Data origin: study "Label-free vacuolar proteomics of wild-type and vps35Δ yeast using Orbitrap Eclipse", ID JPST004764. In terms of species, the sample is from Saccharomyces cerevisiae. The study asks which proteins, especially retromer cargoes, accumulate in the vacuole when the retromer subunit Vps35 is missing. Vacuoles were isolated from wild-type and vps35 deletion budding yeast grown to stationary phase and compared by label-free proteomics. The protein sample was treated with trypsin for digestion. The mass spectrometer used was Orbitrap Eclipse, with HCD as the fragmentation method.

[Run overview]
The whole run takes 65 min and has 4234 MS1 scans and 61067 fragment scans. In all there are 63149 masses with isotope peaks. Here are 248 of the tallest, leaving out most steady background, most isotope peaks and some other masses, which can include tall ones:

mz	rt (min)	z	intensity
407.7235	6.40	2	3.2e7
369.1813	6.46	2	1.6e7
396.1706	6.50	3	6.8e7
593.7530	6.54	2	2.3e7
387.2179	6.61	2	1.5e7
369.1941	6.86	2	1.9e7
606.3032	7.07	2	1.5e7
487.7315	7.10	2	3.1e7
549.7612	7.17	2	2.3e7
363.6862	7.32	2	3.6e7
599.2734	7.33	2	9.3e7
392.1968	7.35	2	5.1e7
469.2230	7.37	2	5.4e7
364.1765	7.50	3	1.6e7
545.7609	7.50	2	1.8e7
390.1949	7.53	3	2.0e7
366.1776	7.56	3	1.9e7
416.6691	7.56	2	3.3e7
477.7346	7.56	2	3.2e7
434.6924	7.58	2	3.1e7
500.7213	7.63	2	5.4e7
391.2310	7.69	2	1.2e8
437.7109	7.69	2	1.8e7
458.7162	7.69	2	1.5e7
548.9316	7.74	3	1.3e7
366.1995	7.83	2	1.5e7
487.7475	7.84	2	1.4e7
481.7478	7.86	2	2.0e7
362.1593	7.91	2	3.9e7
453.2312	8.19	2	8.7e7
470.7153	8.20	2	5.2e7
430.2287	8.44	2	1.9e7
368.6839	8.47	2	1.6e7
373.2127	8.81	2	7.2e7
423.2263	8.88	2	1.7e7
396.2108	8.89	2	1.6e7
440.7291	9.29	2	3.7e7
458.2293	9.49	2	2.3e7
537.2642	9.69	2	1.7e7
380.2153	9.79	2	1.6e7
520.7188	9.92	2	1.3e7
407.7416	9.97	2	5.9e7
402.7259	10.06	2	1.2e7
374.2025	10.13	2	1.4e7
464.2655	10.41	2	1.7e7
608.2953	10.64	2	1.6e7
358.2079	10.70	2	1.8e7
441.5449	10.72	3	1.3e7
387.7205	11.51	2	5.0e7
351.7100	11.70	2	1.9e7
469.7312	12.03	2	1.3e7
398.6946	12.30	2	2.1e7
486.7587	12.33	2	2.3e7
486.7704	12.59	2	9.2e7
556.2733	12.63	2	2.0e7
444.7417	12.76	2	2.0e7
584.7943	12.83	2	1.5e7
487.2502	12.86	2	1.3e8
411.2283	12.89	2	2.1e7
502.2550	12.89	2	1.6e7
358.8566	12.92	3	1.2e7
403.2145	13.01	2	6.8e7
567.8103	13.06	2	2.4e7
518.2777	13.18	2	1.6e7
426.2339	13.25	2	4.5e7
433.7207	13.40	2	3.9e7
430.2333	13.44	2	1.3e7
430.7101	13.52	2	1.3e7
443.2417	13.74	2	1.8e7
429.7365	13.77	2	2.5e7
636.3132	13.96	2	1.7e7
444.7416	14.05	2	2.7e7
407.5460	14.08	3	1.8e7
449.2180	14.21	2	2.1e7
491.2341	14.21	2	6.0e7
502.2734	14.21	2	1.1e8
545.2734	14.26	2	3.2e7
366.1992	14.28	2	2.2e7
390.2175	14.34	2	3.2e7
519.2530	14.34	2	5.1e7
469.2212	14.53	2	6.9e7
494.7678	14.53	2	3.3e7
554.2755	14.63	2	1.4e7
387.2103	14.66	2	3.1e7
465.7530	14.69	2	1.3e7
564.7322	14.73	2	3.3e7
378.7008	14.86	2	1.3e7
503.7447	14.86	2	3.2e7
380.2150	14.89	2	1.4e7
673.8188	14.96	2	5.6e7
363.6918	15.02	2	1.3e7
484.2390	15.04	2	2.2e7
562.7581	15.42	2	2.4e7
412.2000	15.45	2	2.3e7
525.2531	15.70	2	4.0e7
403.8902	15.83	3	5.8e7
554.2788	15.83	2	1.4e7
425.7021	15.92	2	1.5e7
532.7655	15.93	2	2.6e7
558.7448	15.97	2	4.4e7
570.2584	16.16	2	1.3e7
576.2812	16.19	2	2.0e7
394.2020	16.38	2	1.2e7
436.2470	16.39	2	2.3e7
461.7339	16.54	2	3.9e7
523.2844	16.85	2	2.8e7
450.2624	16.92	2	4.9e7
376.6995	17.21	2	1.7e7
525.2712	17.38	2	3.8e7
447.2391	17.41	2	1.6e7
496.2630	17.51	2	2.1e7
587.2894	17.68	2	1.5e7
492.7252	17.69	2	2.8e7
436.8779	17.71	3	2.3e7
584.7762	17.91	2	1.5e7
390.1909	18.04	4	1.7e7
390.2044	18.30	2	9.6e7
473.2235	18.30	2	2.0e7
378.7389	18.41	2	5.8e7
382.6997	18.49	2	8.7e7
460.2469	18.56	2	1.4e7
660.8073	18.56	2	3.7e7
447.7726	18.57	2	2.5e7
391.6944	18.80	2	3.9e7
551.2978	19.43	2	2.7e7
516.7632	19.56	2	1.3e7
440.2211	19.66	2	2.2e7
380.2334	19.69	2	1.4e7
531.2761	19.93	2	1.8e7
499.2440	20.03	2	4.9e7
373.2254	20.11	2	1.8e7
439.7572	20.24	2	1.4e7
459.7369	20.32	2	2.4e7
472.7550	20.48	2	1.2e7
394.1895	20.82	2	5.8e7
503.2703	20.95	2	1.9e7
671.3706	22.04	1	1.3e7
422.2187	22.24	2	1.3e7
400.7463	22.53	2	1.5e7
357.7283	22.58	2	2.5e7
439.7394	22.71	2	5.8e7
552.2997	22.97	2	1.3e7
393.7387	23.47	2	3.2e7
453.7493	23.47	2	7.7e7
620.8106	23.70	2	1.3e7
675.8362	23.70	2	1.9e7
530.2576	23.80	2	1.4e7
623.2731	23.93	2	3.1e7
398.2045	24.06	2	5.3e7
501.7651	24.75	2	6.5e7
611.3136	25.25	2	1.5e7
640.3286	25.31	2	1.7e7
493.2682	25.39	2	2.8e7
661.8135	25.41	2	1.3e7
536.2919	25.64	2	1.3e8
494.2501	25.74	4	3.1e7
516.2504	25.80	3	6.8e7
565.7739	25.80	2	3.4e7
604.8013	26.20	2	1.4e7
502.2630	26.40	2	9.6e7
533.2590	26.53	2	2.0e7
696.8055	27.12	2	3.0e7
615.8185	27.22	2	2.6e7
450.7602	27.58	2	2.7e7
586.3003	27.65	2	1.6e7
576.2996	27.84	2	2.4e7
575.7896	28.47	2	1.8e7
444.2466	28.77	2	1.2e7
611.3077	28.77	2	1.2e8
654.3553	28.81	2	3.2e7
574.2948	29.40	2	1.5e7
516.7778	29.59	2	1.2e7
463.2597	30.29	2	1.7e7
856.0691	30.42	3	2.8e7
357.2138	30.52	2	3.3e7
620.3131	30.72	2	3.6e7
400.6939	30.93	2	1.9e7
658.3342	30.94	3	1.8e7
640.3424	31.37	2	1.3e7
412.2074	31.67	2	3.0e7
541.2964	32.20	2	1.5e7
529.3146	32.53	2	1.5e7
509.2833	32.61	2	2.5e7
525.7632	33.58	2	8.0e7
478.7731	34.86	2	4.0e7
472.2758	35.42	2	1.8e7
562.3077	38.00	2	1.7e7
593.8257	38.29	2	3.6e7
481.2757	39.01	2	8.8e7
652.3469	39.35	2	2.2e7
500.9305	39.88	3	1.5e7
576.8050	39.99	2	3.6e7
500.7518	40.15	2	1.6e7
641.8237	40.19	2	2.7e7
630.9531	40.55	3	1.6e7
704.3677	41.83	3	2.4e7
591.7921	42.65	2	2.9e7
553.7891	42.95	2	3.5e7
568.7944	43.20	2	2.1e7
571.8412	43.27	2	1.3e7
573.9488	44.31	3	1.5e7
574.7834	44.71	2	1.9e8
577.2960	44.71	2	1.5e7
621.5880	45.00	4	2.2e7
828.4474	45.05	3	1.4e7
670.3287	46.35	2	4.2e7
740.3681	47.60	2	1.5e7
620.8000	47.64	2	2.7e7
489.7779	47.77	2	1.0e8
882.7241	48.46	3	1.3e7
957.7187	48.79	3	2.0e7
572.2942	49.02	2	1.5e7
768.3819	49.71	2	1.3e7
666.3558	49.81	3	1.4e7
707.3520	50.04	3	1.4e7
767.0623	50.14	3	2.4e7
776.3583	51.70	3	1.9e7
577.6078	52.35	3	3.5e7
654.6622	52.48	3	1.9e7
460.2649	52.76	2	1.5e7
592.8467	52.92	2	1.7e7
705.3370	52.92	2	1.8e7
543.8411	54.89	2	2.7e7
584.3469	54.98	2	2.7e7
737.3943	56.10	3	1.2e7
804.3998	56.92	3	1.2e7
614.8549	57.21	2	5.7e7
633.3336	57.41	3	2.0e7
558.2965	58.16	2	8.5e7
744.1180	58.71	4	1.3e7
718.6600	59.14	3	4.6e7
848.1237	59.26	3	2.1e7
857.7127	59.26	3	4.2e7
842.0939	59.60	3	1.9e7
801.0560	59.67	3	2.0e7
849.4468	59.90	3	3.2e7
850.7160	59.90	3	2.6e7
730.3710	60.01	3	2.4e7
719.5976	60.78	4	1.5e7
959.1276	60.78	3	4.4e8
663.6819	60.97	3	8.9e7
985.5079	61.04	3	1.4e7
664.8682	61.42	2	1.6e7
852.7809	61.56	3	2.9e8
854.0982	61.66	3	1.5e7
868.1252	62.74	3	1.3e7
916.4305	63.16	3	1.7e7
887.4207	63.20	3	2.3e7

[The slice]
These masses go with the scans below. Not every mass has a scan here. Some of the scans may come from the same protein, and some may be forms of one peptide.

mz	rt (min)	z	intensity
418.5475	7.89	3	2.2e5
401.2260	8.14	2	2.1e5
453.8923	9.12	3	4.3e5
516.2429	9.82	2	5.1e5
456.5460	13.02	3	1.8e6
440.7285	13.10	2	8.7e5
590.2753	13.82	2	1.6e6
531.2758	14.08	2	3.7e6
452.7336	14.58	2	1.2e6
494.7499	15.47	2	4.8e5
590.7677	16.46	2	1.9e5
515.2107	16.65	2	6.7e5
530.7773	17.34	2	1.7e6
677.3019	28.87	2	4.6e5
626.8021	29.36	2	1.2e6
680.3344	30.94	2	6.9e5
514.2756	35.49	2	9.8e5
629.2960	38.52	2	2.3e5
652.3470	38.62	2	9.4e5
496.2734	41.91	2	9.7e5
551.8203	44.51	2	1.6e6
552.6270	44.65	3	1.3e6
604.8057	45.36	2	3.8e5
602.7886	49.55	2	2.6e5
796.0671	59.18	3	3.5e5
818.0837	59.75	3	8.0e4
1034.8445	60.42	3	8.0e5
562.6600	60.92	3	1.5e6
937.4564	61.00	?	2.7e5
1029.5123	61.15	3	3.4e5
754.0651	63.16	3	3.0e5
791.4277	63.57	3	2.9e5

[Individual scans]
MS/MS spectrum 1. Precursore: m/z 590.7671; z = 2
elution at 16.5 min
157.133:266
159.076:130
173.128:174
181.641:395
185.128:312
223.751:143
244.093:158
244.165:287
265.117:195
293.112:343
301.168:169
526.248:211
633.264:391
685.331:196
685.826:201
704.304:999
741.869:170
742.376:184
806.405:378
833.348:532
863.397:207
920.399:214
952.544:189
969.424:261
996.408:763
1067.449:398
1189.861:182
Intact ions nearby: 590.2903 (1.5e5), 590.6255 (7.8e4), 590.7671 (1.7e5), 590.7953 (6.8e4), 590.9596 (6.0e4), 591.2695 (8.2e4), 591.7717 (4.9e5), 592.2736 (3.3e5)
Candidates, best first: {"LAYEAC[Carbamidomethyl]GGN[Deamidated]PK": "90%"}
Fragment annotation: 704.304 y7; 996.408 y9; 833.348 y8; 1067.449 y10; 633.264 y6; 293.112 internal YE; 185.128 b2; 244.165 y2; 157.133 a2; 265.117 internal YE-CO

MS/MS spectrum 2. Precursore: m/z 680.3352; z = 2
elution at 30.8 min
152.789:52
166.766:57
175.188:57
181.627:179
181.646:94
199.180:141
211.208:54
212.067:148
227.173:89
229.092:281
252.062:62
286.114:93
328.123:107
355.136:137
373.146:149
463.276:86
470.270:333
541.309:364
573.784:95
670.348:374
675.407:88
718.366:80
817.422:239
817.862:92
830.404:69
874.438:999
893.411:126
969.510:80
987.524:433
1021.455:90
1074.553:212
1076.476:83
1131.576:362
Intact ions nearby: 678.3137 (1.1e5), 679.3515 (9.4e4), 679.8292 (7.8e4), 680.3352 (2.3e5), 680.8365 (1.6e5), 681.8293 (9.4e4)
Candidates, best first: {"NNGSLGFEAPTPR": "99%"}
Fragment annotation: 874.438 y8; 987.524 y9; 670.348 y6; 541.309 y5; 1131.576 y11; 470.270 y4; 229.092 b2; 817.422 y7; 1074.553 y10; 373.146 b4; 212.067 b2-NH3; 355.136 b4-H2O; 286.114 b3; 969.510 y9-H2O

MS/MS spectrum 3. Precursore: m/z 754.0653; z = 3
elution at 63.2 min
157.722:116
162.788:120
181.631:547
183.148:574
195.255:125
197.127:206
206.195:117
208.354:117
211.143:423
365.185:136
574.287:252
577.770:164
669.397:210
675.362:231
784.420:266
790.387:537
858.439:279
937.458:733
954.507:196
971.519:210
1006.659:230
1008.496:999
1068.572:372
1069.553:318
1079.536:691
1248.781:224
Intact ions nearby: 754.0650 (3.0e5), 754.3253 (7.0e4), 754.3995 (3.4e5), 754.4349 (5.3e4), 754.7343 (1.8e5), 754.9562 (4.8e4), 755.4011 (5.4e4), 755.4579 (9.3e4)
Candidates, best first: {"PIPVVYDLGNLAAFDSNVLDK": "90%"}
Fragment annotation: 1008.496 y9; 937.458 y8; 1079.536 y10; 183.148 a2; 790.387 y7; 211.143 b2; 1068.572 b10; 784.420 b7; 574.287 internal PVVYD; 675.362 y6; 669.397 b6; 197.127 internal PV

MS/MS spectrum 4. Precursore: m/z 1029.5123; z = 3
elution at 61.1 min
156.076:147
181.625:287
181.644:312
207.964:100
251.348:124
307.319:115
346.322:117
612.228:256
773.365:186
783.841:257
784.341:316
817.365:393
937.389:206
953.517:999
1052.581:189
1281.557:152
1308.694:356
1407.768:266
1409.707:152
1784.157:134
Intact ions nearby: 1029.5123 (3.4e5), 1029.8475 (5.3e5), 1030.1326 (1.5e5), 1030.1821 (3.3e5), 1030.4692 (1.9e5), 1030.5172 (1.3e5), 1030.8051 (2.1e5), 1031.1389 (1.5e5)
Candidates, best first: {"GGSMHLYAPGFYGGNGIVGAQVPLGAGLAFAH": "90%"}
Fragment annotation: 953.517 y10; 817.365 b8; 1308.694 y14; 784.341 b16^2+i; 1407.768 y15; 783.841 b16^2; 1052.581 y11; 1281.557 b12; 156.076 y1

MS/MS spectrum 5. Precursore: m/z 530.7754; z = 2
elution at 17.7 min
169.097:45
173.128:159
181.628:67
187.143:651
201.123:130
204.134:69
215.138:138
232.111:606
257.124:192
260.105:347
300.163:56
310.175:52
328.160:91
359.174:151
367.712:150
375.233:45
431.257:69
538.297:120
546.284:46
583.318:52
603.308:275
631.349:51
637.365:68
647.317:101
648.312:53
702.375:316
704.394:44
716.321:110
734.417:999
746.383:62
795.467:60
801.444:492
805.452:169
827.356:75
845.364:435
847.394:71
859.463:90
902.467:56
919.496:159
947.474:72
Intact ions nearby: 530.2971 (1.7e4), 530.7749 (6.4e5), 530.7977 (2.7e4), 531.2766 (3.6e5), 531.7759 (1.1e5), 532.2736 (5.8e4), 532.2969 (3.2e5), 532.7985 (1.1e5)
Candidates, best first: {"C[Carbamidomethyl]VVVGDGAVGK": "99%"}
Fragment annotation: 232.111 a2; 801.444 y9; 260.105 b2; 702.375 y8; 603.308 y7; 359.174 b3; 204.134 y2; 431.257 y5; 546.284 y6
Probable second peptide in the scan: AANAPVYVTR (2+), giving 257.124 b3; 328.160 b4; 375.233 y3; 538.297 y4; 637.365 y5; 734.417 y6; 805.452 y7; 919.496 y8

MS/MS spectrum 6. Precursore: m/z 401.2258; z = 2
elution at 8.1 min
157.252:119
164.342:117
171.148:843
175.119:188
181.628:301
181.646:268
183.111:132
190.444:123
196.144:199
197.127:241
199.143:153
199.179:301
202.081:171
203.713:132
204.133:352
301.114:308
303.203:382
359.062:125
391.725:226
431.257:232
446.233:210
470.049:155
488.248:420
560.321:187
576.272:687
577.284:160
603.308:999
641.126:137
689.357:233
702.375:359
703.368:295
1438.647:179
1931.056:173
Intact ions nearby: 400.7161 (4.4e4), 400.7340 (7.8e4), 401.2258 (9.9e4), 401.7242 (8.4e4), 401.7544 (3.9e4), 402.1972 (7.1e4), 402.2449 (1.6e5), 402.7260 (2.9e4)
Relative to scan 5, the neutral mass is about 259.10 Da lighter. Recurring here: scan 5's y2, y5, y7 and y8.
Candidates, best first: {"VVGDGAVGK": "99%"}
Fragment annotation: 603.308 y7; 171.148 a2; 303.203 y3; 702.375 y8; 204.133 y2; 301.114 internal GDGA; 431.257 y5; 199.143 b2

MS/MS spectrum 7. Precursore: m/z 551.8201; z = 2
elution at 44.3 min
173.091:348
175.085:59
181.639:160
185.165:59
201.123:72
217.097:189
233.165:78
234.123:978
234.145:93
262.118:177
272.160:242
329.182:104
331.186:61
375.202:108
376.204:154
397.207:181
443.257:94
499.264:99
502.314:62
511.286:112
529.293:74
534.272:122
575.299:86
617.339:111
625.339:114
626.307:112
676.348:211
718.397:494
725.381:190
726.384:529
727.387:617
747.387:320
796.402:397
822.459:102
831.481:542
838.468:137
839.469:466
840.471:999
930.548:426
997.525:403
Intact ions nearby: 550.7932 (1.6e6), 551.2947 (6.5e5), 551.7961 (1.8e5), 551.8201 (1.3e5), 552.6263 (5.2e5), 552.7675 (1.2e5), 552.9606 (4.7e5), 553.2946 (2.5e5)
Candidates, best first: {"TAVITDLLEK": "99%"}
Fragment annotation: 831.481 y7; 718.397 y6; 930.548 y8; 173.091 b2; 272.160 b3

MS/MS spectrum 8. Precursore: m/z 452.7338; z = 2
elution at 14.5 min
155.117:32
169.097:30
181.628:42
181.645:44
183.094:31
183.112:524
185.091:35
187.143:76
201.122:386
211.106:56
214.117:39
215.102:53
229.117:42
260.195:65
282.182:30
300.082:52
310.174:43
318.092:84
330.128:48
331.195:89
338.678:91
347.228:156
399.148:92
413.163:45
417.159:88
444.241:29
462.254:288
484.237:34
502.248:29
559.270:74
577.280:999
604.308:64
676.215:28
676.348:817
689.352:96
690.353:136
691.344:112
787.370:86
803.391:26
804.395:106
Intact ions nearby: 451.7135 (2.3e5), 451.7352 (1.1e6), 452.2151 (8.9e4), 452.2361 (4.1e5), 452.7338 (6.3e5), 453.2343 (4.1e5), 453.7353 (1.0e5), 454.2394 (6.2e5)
Candidates, best first: {"EVVDDSIK": "99%"}
Fragment annotation: 577.280 y5; 676.348 y6; 201.122 a2; 462.254 y4; 347.228 y3; 338.678 y6^2; 417.159 internal VDDS; 318.092 internal DDS; 559.270 y5-H2O; 260.195 y2; 211.106 b2-H2O; 215.102 internal VD; 300.082 internal DDS-H2O; 330.128 internal VDD; 310.174 b3-H2O; 229.117 b2; 444.241 y4-H2O

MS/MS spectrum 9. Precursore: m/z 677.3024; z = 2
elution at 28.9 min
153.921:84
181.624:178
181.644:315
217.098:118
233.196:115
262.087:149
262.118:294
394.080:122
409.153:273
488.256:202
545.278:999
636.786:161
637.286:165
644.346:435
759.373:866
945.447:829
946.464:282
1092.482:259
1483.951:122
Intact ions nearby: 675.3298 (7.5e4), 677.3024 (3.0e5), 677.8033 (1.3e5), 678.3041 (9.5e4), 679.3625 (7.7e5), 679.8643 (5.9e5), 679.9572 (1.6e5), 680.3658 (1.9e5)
Candidates, best first: {"FNM[Oxidation]WDVGGQQR": "99%"}
Fragment annotation: 545.278 y5; 759.373 y7; 945.447 y8; 644.346 y6; 262.118 b2; 409.153 b3; 1092.482 y9; 488.256 y4; 262.087 internal NM[Oxidation]

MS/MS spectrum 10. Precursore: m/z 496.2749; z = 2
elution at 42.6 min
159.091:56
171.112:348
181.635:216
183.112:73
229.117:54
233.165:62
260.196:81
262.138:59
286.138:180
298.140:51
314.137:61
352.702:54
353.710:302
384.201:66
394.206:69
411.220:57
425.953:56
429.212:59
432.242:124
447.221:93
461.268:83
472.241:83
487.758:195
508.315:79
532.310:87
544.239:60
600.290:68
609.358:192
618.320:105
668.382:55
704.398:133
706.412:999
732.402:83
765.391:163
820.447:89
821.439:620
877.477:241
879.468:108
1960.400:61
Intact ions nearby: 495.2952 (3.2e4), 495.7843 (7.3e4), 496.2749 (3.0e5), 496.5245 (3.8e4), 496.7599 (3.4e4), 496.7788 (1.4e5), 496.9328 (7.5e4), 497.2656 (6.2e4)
Candidates, best first: {"GLDPTTFIK": "99%"}
Fragment annotation: 706.412 y6; 821.439 y7; 171.112 b2; 353.710 y6^2; 487.758 parent-NH3^2; 609.358 y5; 286.138 b3; 447.221 internal PTTF; 260.196 y2; 508.315 y4; 314.137 internal DPT; 411.220 y7^2; 229.117 internal LD

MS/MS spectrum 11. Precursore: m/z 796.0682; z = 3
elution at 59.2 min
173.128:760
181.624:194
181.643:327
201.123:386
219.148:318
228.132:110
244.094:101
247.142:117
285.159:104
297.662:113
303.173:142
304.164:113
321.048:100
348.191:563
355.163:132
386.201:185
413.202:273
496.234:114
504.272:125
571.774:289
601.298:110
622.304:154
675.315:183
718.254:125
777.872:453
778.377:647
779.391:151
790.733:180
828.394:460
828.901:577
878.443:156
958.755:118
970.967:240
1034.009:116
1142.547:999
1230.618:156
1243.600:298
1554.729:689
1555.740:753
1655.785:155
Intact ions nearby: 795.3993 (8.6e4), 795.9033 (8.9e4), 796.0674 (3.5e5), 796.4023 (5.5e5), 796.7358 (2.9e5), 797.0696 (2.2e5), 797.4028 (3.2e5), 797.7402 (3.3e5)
Candidates, best first: {"SIFVGNITPDVTPEQIEDHFK": "90%"}
Fragment annotation: 1142.547 y9; 173.128 a2; 1555.740 y13+i; 1554.729 y13; 778.377 y13^2+i; 828.901 y14^2+i; 348.191 b3; 828.394 y14^2; 777.872 y13^2; 201.123 b2; 219.148 internal FV-CO; 1243.600 y10; 571.774 y9^2; 413.202 internal TPDV; 386.201 internal GNIT; 675.315 y5; 1655.785 y14; 622.304 y10^2; 355.163 internal PEQ; 504.272 b5; 247.142 internal FV; 304.164 internal FVG; 228.132 internal NI; 601.298 b6-NH3

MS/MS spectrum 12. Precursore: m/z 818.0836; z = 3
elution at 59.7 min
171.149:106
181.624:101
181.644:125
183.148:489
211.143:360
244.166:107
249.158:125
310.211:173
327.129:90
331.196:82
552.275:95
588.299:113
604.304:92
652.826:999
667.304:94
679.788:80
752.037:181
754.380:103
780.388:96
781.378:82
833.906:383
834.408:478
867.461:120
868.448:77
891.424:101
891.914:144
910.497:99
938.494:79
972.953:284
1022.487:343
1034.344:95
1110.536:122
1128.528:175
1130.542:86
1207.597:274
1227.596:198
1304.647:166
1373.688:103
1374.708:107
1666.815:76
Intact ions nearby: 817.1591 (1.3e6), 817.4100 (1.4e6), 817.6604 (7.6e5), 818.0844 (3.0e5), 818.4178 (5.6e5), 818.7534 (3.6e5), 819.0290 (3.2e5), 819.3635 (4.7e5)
Candidates, best first: {"VVPIVYDPNDIVCDHSEILSPK": "90%"}
Fragment annotation: 834.408 y15^2+i; 833.906 y15^2; 1022.487 y18^2; 972.953 y17^2; 1227.596 y11; 752.037 y20^3; 1128.528 y10; 310.211 internal VPI; 1110.536 y10-H2O; 588.299 internal PIVYD; 244.166 y2; 171.149 a2; 891.424 y16^2; 910.497 y8; 327.129 internal DPN; 331.196 y3; 1666.815 y15

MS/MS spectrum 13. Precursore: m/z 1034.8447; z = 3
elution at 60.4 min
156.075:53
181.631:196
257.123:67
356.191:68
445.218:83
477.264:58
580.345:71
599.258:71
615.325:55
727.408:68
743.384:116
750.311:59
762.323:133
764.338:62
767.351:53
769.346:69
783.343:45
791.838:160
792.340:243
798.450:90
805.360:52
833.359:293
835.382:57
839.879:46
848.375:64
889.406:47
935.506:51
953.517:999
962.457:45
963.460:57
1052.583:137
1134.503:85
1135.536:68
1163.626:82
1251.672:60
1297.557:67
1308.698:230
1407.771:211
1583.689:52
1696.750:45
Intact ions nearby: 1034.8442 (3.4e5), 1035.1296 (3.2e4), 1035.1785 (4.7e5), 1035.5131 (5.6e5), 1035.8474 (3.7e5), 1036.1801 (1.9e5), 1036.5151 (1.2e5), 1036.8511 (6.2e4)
Relative to scan 4, this peptide measures about 16.00 Da heavier. Recurring here: scan 4's y1, y10, y11, y14 and y15. Moved by the same mass, divided by the ion's charge: scan 4's b8 to 833.359, b12 to 1297.557, b16^2 to 791.838.
Candidates, best first: {"GGSM[Oxidation]HLYAPGFYGGNGIVGAQVPLGAGLAFAH": "90%"}
Fragment annotation: 953.517 y10; 833.359 b8; 792.340 b16^2+i; 1308.698 y14; 1407.771 y15; 791.838 b16^2; 1052.583 y11; 762.323 b7; 743.384 y8; 1134.503 b11; 445.218 y4; 1163.626 y12-NH3; 599.258 b6; 356.191 internal VGAQ; 257.123 internal GAQ; 1297.557 b12; 848.375 b17^2; 1251.672 y13; 477.264 y10^2; 615.325 y6; 156.075 y1; 805.360 a8; 889.406 b18-NH3^2; 839.879 b17-NH3^2

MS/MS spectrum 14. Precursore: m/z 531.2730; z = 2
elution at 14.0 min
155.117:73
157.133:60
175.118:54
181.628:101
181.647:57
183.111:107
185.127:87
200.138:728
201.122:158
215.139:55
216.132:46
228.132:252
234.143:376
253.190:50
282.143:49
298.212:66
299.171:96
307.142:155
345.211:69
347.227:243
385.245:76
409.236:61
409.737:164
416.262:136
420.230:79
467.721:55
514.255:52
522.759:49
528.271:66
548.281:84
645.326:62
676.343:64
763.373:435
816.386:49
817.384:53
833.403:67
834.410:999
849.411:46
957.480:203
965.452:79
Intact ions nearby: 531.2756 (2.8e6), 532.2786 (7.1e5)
Candidates, best first: {"NLASQQLC[Carbamidomethyl]K": "99%"}
Fragment annotation: 834.410 y7; 200.138 a2; 763.373 y6; 228.132 b2; 307.142 y2; 299.171 b3; 185.127 internal LA; 548.281 y4; 420.230 y3; 676.343 y5; 157.133 internal LA-CO; 817.384 y7-NH3; 514.255 b5; 522.759 parent-NH3^2; 282.143 b3-NH3

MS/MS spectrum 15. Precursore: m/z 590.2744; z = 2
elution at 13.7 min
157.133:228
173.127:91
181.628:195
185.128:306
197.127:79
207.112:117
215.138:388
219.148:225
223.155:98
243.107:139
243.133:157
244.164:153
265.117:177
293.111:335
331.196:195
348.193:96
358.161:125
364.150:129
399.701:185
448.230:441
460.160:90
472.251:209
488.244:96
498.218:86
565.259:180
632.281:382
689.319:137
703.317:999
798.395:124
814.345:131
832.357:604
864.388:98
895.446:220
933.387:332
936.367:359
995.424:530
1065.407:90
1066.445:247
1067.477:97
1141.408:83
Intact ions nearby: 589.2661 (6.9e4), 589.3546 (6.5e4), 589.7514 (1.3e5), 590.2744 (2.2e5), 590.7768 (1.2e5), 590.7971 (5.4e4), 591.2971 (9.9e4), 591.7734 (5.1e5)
Against scan 1, this peptide measures about 0.99 Da lighter. Shared peaks include that scan's b2 and y2. Shifted by that mass: scan 1's y6 to 632.281, y7 to 703.317, y8 to 832.357, y9 to 995.424, y10 to 1066.445.
Candidates, best first: {"LAYEAC[Carbamidomethyl]GGNPK": "99%"}
Fragment annotation: 703.317 y7; 832.357 y8; 995.424 y9; 632.281 y6; 293.111 internal YE; 185.128 b2; 1066.445 y10; 157.133 a2; 472.251 y5; 265.117 internal YE-CO; 244.164 y2; 814.345 y8-H2O; 364.150 internal AYE; 348.193 b3; 498.218 y9^2

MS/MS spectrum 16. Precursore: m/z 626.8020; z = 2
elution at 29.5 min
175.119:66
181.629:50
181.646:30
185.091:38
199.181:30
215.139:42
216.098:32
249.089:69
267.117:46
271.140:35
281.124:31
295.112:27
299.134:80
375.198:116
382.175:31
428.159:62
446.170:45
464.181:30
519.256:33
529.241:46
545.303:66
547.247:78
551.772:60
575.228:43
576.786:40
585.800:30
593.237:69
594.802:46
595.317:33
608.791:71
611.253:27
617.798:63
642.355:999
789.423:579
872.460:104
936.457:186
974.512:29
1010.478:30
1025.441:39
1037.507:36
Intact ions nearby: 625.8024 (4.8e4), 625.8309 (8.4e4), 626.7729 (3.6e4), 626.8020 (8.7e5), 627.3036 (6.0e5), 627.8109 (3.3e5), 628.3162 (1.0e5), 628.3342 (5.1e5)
Candidates, best first: {"GGTTM[Oxidation]FPGIAER": "99%"}
Fragment annotation: 642.355 y6; 789.423 y7; 936.457 y8; 375.198 y3; 872.460 y8-CH4SO; 299.134 b4-H2O; 547.247 b6-CH4SO; 593.237 b6-H2O; 249.089 internal TM[Oxidation]; 545.303 y5; 175.119 y1; 617.798 parent-H2O^2; 267.117 internal M[Oxidation]F-CO; 594.802 parent-CH4SO^2; 446.170 b5-H2O; 1037.507 y9; 519.256 y9^2; 216.098 b3; 464.181 b5; 611.253 b6; 295.112 internal M[Oxidation]F

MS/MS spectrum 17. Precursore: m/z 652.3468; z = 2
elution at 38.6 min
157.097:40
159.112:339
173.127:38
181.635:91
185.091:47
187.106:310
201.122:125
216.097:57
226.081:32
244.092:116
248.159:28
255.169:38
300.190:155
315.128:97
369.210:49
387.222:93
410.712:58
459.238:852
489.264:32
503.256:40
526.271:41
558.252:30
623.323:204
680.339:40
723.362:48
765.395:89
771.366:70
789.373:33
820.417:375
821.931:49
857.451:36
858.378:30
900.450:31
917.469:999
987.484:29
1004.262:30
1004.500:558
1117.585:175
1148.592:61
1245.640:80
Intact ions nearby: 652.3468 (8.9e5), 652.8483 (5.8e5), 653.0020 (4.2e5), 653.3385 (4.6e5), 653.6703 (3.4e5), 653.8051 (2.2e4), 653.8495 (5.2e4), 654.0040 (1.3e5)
Candidates, best first: {"SVISPPSFENVK": "99%"}
Fragment annotation: 917.469 y8; 459.238 y8^2; 1004.500 y9; 820.417 y7; 159.112 a2; 187.106 b2; 1117.585 y10; 300.190 b3; 201.122 internal IS; 244.092 internal EN; 387.222 b4; 410.712 y7^2; 216.097 internal EN-CO; 369.210 b4-H2O; 723.362 y6; 185.091 internal SP; 157.097 internal SP-CO; 173.127 internal IS-CO; 226.081 internal EN-H2O; 489.264 y4; 900.450 y8-NH3; 558.252 internal PPSFE

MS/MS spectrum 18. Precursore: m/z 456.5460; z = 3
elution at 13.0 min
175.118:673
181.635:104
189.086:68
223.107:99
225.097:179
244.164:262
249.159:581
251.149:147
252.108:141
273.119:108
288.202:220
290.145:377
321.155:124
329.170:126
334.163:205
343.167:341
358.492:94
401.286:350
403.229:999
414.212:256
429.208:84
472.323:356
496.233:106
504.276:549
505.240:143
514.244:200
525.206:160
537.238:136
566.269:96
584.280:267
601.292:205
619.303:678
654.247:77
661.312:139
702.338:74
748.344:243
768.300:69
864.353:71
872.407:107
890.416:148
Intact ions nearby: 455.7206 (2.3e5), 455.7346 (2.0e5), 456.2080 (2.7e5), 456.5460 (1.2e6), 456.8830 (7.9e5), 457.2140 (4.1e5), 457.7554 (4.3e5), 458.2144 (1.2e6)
Candidates, best first: {"YIHSTM[Oxidation]DTLDR": "99%"}
Fragment annotation: 403.229 y3; 619.303 y5; 175.118 y1; 249.159 a2; 504.276 y4; 290.145 y2; 584.280 b5-H2O; 414.212 b3; 601.292 y5-H2O; 225.097 internal HS; 890.416 y8-CH4SO; 251.149 internal IH; 537.238 y9-H2O^2; 273.119 y2-NH3; 702.338 y6-CH4SO; 864.353 b7; 189.086 internal ST
Probable second peptide in the scan: NHSGEENEALLR (3+), giving 252.108 b2; 288.202 y2; 401.286 y3; 472.323 y4; 525.206 b5; 654.247 b6

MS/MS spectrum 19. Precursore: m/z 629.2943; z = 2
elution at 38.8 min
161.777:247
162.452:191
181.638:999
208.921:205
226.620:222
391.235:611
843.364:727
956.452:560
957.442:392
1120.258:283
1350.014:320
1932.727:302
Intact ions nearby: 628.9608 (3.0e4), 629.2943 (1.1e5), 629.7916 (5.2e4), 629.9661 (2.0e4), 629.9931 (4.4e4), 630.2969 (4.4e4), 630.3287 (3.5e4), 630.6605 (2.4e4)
Candidates, best first: {"SDVIC[Carbamidomethyl]EYPFK": "90%"}
Fragment annotation: 843.364 y6; 391.235 y3; 956.452 y7

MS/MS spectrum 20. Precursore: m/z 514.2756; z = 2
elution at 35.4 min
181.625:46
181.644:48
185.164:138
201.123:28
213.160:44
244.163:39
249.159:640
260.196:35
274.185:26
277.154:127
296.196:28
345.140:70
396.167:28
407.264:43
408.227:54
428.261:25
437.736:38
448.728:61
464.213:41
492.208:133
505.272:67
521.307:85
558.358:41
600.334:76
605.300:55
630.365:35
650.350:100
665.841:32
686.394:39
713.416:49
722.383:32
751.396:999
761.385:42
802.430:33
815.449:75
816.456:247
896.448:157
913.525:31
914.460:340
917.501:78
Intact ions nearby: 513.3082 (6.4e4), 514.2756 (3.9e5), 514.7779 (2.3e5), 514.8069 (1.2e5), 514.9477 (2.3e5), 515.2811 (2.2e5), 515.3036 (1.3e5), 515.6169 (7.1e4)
Candidates, best first: {"LYTENFLK": "99%"}
Fragment annotation: 751.396 y6; 249.159 a2; 914.460 y7; 896.448 y7-H2O; 492.208 internal TENF; 277.154 b2; 650.350 y5; 521.307 y4; 345.140 internal TEN; 505.272 parent-H2O^2; 448.728 y7-H2O^2; 407.264 y3; 260.196 y2

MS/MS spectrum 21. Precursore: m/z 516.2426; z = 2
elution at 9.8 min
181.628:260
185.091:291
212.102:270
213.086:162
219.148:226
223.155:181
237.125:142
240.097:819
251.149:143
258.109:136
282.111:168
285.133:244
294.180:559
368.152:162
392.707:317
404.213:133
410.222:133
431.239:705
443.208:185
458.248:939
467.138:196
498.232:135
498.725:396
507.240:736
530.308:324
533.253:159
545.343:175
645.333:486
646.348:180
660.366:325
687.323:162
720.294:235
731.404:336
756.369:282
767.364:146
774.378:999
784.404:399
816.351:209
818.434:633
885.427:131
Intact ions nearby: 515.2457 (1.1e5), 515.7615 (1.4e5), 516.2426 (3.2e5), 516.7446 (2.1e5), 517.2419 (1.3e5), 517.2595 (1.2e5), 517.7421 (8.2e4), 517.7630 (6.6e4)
Candidates, best first: {"EQEDVHFK": "99%"}
Fragment annotation: 774.378 y6; 240.097 b2-H2O; 507.240 parent-H2O^2; 431.239 y3; 294.180 y2; 645.333 y5; 530.308 y4; 756.369 y6-H2O; 285.133 internal HF; 720.294 b6-H2O; 443.208 y7-NH3^2; 258.109 b2

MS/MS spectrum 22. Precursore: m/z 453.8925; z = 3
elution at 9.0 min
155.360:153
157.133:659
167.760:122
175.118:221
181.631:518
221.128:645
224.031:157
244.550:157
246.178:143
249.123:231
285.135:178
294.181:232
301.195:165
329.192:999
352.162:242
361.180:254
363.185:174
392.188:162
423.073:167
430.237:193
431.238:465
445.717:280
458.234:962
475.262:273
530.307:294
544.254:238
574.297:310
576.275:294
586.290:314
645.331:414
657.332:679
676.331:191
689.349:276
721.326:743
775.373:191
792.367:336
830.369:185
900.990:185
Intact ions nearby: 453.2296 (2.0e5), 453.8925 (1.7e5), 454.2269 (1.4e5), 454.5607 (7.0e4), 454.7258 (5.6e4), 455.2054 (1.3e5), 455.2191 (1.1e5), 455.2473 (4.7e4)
Relative to scan 21, this peptide measures about 328.19 Da heavier. Shared peaks include that scan's y2, y3, y4 and y5. Moved by the same mass: that scan's b2 to 586.290 (b5 here).
Candidates, best first: {"RTAEQEDVHFK": "99%"}
Fragment annotation: 329.192 b3; 458.234 b4; 431.238 y3; 645.331 y5; 586.290 b5; 530.307 y4; 352.162 internal DVH; 294.181 y2; 430.237 a4; 830.369 b7; 285.135 b5-NH3^2; 301.195 a3

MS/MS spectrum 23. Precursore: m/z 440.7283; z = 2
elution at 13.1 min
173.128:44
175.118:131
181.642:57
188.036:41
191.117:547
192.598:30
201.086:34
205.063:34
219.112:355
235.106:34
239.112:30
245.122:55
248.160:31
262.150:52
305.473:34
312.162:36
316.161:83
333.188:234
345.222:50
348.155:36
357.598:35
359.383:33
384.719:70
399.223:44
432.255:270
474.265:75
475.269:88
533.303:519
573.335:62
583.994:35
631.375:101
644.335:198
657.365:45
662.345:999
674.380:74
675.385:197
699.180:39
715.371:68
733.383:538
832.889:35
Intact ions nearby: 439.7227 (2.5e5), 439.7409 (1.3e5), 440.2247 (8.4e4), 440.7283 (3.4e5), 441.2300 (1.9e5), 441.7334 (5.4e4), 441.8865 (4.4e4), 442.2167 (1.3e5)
Candidates, best first: {"FAETVASR": "99%"}
Fragment annotation: 662.345 y6; 191.117 a2; 733.383 y7; 533.303 y5; 219.112 b2; 432.255 y4; 333.188 y3; 644.335 y6-H2O; 175.118 y1; 316.161 y3-NH3; 715.371 y7-H2O; 245.122 y2-NH3; 262.150 y2; 348.155 b3; 201.086 internal AE

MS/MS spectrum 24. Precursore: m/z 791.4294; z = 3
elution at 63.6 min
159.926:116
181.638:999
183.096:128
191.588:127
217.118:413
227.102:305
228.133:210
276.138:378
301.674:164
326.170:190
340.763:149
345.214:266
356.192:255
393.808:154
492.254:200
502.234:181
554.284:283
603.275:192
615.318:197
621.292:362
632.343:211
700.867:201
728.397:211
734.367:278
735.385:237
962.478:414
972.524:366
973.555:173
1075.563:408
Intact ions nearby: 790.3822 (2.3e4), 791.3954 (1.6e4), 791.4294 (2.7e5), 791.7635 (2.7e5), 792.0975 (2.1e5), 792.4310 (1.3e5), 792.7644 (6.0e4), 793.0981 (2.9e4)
Candidates, best first: {"INAGLYILNPEVIDLIEM[Oxidation]KPT": "99%"}
Fragment annotation: 962.478 y8; 217.118 y2; 1075.563 y9; 276.138 internal M[Oxidation]K; 621.292 y5; 227.102 internal PE; 554.284 internal PEVID; 734.367 y6; 345.214 y3; 356.192 b4; 728.397 b7-NH3; 632.343 b6; 228.133 b2; 700.867 y12^2; 492.254 y4; 615.318 b6-NH3; 603.275 y5-H2O; 326.170 internal PEV; 502.234 internal EM[Oxidation]KP

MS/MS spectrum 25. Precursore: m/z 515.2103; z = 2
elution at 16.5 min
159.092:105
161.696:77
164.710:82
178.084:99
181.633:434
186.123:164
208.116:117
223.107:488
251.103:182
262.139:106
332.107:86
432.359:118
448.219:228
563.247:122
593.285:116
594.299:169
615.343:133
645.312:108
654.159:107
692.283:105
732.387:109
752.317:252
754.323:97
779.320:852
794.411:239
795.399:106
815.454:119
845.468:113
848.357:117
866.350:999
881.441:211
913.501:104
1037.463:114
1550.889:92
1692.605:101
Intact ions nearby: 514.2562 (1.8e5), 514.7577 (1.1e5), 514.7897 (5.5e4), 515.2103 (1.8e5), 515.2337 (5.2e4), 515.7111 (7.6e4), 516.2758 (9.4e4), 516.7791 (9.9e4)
Candidates, best first: {"YSSEDWDK": "99%"}
Fragment annotation: 866.350 y7; 779.320 y6; 223.107 a2; 448.219 y3; 251.103 b2; 563.247 y4; 262.139 y2; 159.092 imm(W); 692.283 y5; 332.107 internal SED

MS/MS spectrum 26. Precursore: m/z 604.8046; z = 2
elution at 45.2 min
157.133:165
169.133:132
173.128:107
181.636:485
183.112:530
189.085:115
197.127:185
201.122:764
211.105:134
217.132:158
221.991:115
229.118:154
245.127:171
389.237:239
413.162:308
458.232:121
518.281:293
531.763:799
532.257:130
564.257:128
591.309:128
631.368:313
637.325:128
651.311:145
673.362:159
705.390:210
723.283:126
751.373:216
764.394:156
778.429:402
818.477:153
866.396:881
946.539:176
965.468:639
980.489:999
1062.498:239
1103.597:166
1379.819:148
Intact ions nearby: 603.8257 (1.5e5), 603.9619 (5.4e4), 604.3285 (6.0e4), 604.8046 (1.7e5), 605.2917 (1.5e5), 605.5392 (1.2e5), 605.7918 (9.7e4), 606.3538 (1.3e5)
Candidates, best first: {"EVSDFLELEK": "99%"}
Fragment annotation: 980.489 y8; 531.763 y9-NH3^2; 201.122 a2; 778.429 y6; 631.368 y5; 413.162 b4-H2O; 518.281 y4; 389.237 y3; 1062.498 b9; 229.118 b2; 211.105 b2-H2O

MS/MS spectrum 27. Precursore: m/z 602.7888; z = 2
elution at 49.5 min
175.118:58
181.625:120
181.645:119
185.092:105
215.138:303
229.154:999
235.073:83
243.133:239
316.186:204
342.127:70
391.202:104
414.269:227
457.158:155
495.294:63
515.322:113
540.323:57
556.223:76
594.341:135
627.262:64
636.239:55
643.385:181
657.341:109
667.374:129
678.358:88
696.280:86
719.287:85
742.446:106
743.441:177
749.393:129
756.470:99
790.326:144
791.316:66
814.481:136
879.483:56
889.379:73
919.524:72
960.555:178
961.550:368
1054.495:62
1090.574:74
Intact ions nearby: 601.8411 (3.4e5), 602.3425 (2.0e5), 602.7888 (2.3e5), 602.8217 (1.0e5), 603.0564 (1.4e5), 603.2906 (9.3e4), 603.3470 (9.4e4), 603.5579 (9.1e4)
Candidates, best first: {"APDEDVYVSPL": "85%"}
Fragment annotation: 229.154 y2; 316.186 y3; 457.158 internal PDED; 790.326 b7; 719.287 internal PDEDVY; 556.223 internal PDEDV; 342.127 internal PDE; 627.262 b6

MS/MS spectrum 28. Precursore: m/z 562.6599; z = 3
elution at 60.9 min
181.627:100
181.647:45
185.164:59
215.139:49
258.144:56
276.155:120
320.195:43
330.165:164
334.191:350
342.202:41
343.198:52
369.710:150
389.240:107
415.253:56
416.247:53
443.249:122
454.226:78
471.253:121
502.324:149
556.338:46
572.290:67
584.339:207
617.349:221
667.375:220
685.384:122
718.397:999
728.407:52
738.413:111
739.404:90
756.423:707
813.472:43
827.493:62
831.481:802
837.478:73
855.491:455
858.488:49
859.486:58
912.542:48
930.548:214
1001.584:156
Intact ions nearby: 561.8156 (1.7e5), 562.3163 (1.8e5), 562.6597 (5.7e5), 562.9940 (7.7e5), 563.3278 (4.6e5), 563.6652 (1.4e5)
Relative to scan 7, this peptide measures about 583.33 Da heavier. Recurring here: that scan's y6, y7 and y8. Moved by the same mass: that scan's b2 to 756.423 (b7 here), b3 to 855.491 (b8 here).
Candidates, best first: {"KVENLTAVITDLLEK": "99%"}
Fragment annotation: 718.397 y6; 831.481 y7; 756.423 b7; 855.491 b8; 334.191 b6-H2O^2; 617.349 y5; 667.375 b6-H2O; 930.548 y8; 584.339 b5; 330.165 internal ITD; 1001.584 y9; 369.710 b7-H2O^2; 502.324 y4; 443.249 internal ITDL; 685.384 b6; 471.253 b4; 276.155 y2; 738.413 b7-H2O; 389.240 y3; 739.404 b7-NH3; 454.226 b4-NH3; 837.478 b8-H2O; 827.493 a8; 258.144 y2-H2O; 416.247 y7^2; 343.198 b6^2; 215.139 internal LT; 912.542 y8-H2O; 813.472 y7-H2O; 342.202 internal DLL

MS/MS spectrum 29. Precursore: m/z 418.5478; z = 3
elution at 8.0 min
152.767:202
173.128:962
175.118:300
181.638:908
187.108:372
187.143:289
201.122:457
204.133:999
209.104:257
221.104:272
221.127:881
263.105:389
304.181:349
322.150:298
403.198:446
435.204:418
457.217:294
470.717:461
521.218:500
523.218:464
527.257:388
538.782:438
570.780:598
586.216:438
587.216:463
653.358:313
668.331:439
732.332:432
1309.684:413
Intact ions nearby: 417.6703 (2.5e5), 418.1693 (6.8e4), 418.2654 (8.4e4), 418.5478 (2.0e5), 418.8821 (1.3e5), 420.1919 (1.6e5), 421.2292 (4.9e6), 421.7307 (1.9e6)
Candidates, best first: {"LSLAHM[Oxidation]AEHTK": "99%"}
Fragment annotation: 173.128 a2; 570.780 y10^2; 470.717 y8^2; 201.122 b2; 668.331 y6-CH4SO; 732.332 y6; 435.204 b8^2; 527.257 y9^2

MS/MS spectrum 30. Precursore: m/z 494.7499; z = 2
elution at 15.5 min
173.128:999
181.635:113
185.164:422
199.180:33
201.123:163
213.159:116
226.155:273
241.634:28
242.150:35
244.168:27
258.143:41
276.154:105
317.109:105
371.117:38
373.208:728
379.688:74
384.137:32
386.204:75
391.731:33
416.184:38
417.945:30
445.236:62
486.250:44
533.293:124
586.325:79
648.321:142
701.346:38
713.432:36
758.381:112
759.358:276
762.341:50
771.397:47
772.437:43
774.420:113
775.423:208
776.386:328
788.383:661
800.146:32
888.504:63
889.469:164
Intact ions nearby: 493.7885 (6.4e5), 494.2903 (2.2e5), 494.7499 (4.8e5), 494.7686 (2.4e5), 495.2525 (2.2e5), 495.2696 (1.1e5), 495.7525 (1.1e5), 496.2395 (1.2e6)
Candidates, best first: {"SISDNVPKE": "99%"}
Fragment annotation: 173.128 a2; 373.208 y3; 788.383 y7; 226.155 internal PK; 201.123 b2; 276.154 y2; 317.109 internal SDN; 586.325 y5; 258.143 y2-H2O; 701.346 y6

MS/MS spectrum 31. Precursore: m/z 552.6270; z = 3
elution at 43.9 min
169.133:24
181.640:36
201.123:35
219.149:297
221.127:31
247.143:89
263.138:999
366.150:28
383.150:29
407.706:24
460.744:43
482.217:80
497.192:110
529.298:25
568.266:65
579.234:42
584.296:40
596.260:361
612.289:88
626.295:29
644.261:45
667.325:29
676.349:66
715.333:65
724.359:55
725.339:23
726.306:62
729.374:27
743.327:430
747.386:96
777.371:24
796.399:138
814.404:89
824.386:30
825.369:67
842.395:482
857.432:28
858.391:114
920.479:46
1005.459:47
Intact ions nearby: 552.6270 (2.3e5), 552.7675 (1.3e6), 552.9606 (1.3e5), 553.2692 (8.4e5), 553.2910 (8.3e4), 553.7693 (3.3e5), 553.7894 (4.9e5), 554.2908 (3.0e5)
Candidates, best first: {"M[Oxidation]HLIDLGIATEAEVK": "90%"}
Fragment annotation: 796.399 b7; 747.386 y7; 676.349 y6; 626.295 b5; 729.374 y7-H2O

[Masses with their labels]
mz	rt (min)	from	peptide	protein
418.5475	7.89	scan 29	LSLAHM[Oxidation]AEHTK	YDR415C
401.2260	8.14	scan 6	VVGDGAVGK	CDC42 (or a close relative)
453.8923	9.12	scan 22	RTAEQEDVHFK	YVC1
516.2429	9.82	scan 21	EQEDVHFK	YVC1
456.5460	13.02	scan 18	YIHSTM[Oxidation]DTLDR	YDR415C
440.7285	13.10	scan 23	FAETVASR	YKT6
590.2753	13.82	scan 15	LAYEAC[Carbamidomethyl]GGNPK	YVC1
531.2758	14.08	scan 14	NLASQQLC[Carbamidomethyl]K	YVC1
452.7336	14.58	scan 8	EVVDDSIK	YDR415C
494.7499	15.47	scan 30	SISDNVPKE	PSA1
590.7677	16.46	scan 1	LAYEAC[Carbamidomethyl]GGN[Deamidated]PK	YVC1
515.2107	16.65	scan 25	YSSEDWDK	YVC1
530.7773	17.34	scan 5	C[Carbamidomethyl]VVVGDGAVGK	CDC42
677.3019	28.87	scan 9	FNM[Oxidation]WDVGGQQR	ARF3
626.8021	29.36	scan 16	GGTTM[Oxidation]FPGIAER	ACT1
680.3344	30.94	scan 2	NNGSLGFEAPTPR	YVC1
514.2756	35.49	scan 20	LYTENFLK	YDR415C
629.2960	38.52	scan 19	SDVIC[Carbamidomethyl]EYPFK	PSA1
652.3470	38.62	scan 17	SVISPPSFENVK	CDC42
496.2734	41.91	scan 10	GLDPTTFIK	YVC1
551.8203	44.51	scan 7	TAVITDLLEK	YVC1
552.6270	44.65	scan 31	M[Oxidation]HLIDLGIATEAEVK	PDA1
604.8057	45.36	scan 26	EVSDFLELEK	ARF3
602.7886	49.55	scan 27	APDEDVYVSPL	YVC1
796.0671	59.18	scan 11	SIFVGNITPDVTPEQIEDHFK	SGN1
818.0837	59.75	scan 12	VVPIVYDPNDIVCDHSEILSPK	YVC1
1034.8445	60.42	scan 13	GGSM[Oxidation]HLYAPGFYGGNGIVGAQVPLGAGLAFAH	PDA1
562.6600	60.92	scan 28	KVENLTAVITDLLEK	YVC1
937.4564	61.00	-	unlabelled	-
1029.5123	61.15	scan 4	GGSMHLYAPGFYGGNGIVGAQVPLGAGLAFAH	PDA1
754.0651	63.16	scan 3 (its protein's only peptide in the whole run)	PIPVVYDLGNLAAFDSNVLDK	RRS1 (rests on one peptide)
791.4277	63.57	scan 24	INAGLYILNPEVIDLIEM[Oxidation]KPT	PSA1

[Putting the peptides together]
- Scans 1, 2, 7, 10, 12, 14, 15, 21, 22, 25, 27 and 28: 11 peptides of Calcium channel YVC1 (YVC1, Q12324). These scans cover residues 21-33, 49-70, 74-84, 125-133, 204-212, 328-335, 487-497, 602-612 and 653-667 of its 675 residues.
- Scans 4, 13 and 31: 2 peptides of Pyruvate dehydrogenase E1 component subunit alpha, mitochondrial (PDA1, P16387). These scans cover residues 170-201 and 342-356 of its 420 residues.
- Scans 5, 6 and 17: 3 peptides of Cell division control protein 42 (CDC42, P19073). These scans cover residues 6-16 and 83-94 of its 191 residues. 1 of the peptides could also come from a close relative.
- Scans 8, 18, 20 and 29: 4 peptides of Probable aminopeptidase YDR415C (YDR415C, Q04033). These scans cover residues 86-93, 210-217 and 338-359 of its 374 residues.
- Scans 9 and 26: 2 peptides of ADP-ribosylation factor 3 (ARF3, P40994). These scans cover residues 63-73 and 138-147 of its 183 residues.
- Scans 19, 24 and 30: 3 peptides of Mannose-1-phosphate guanyltransferase (PSA1, P41940). These scans cover residues 109-118, 172-192 and 349-357 of its 361 residues.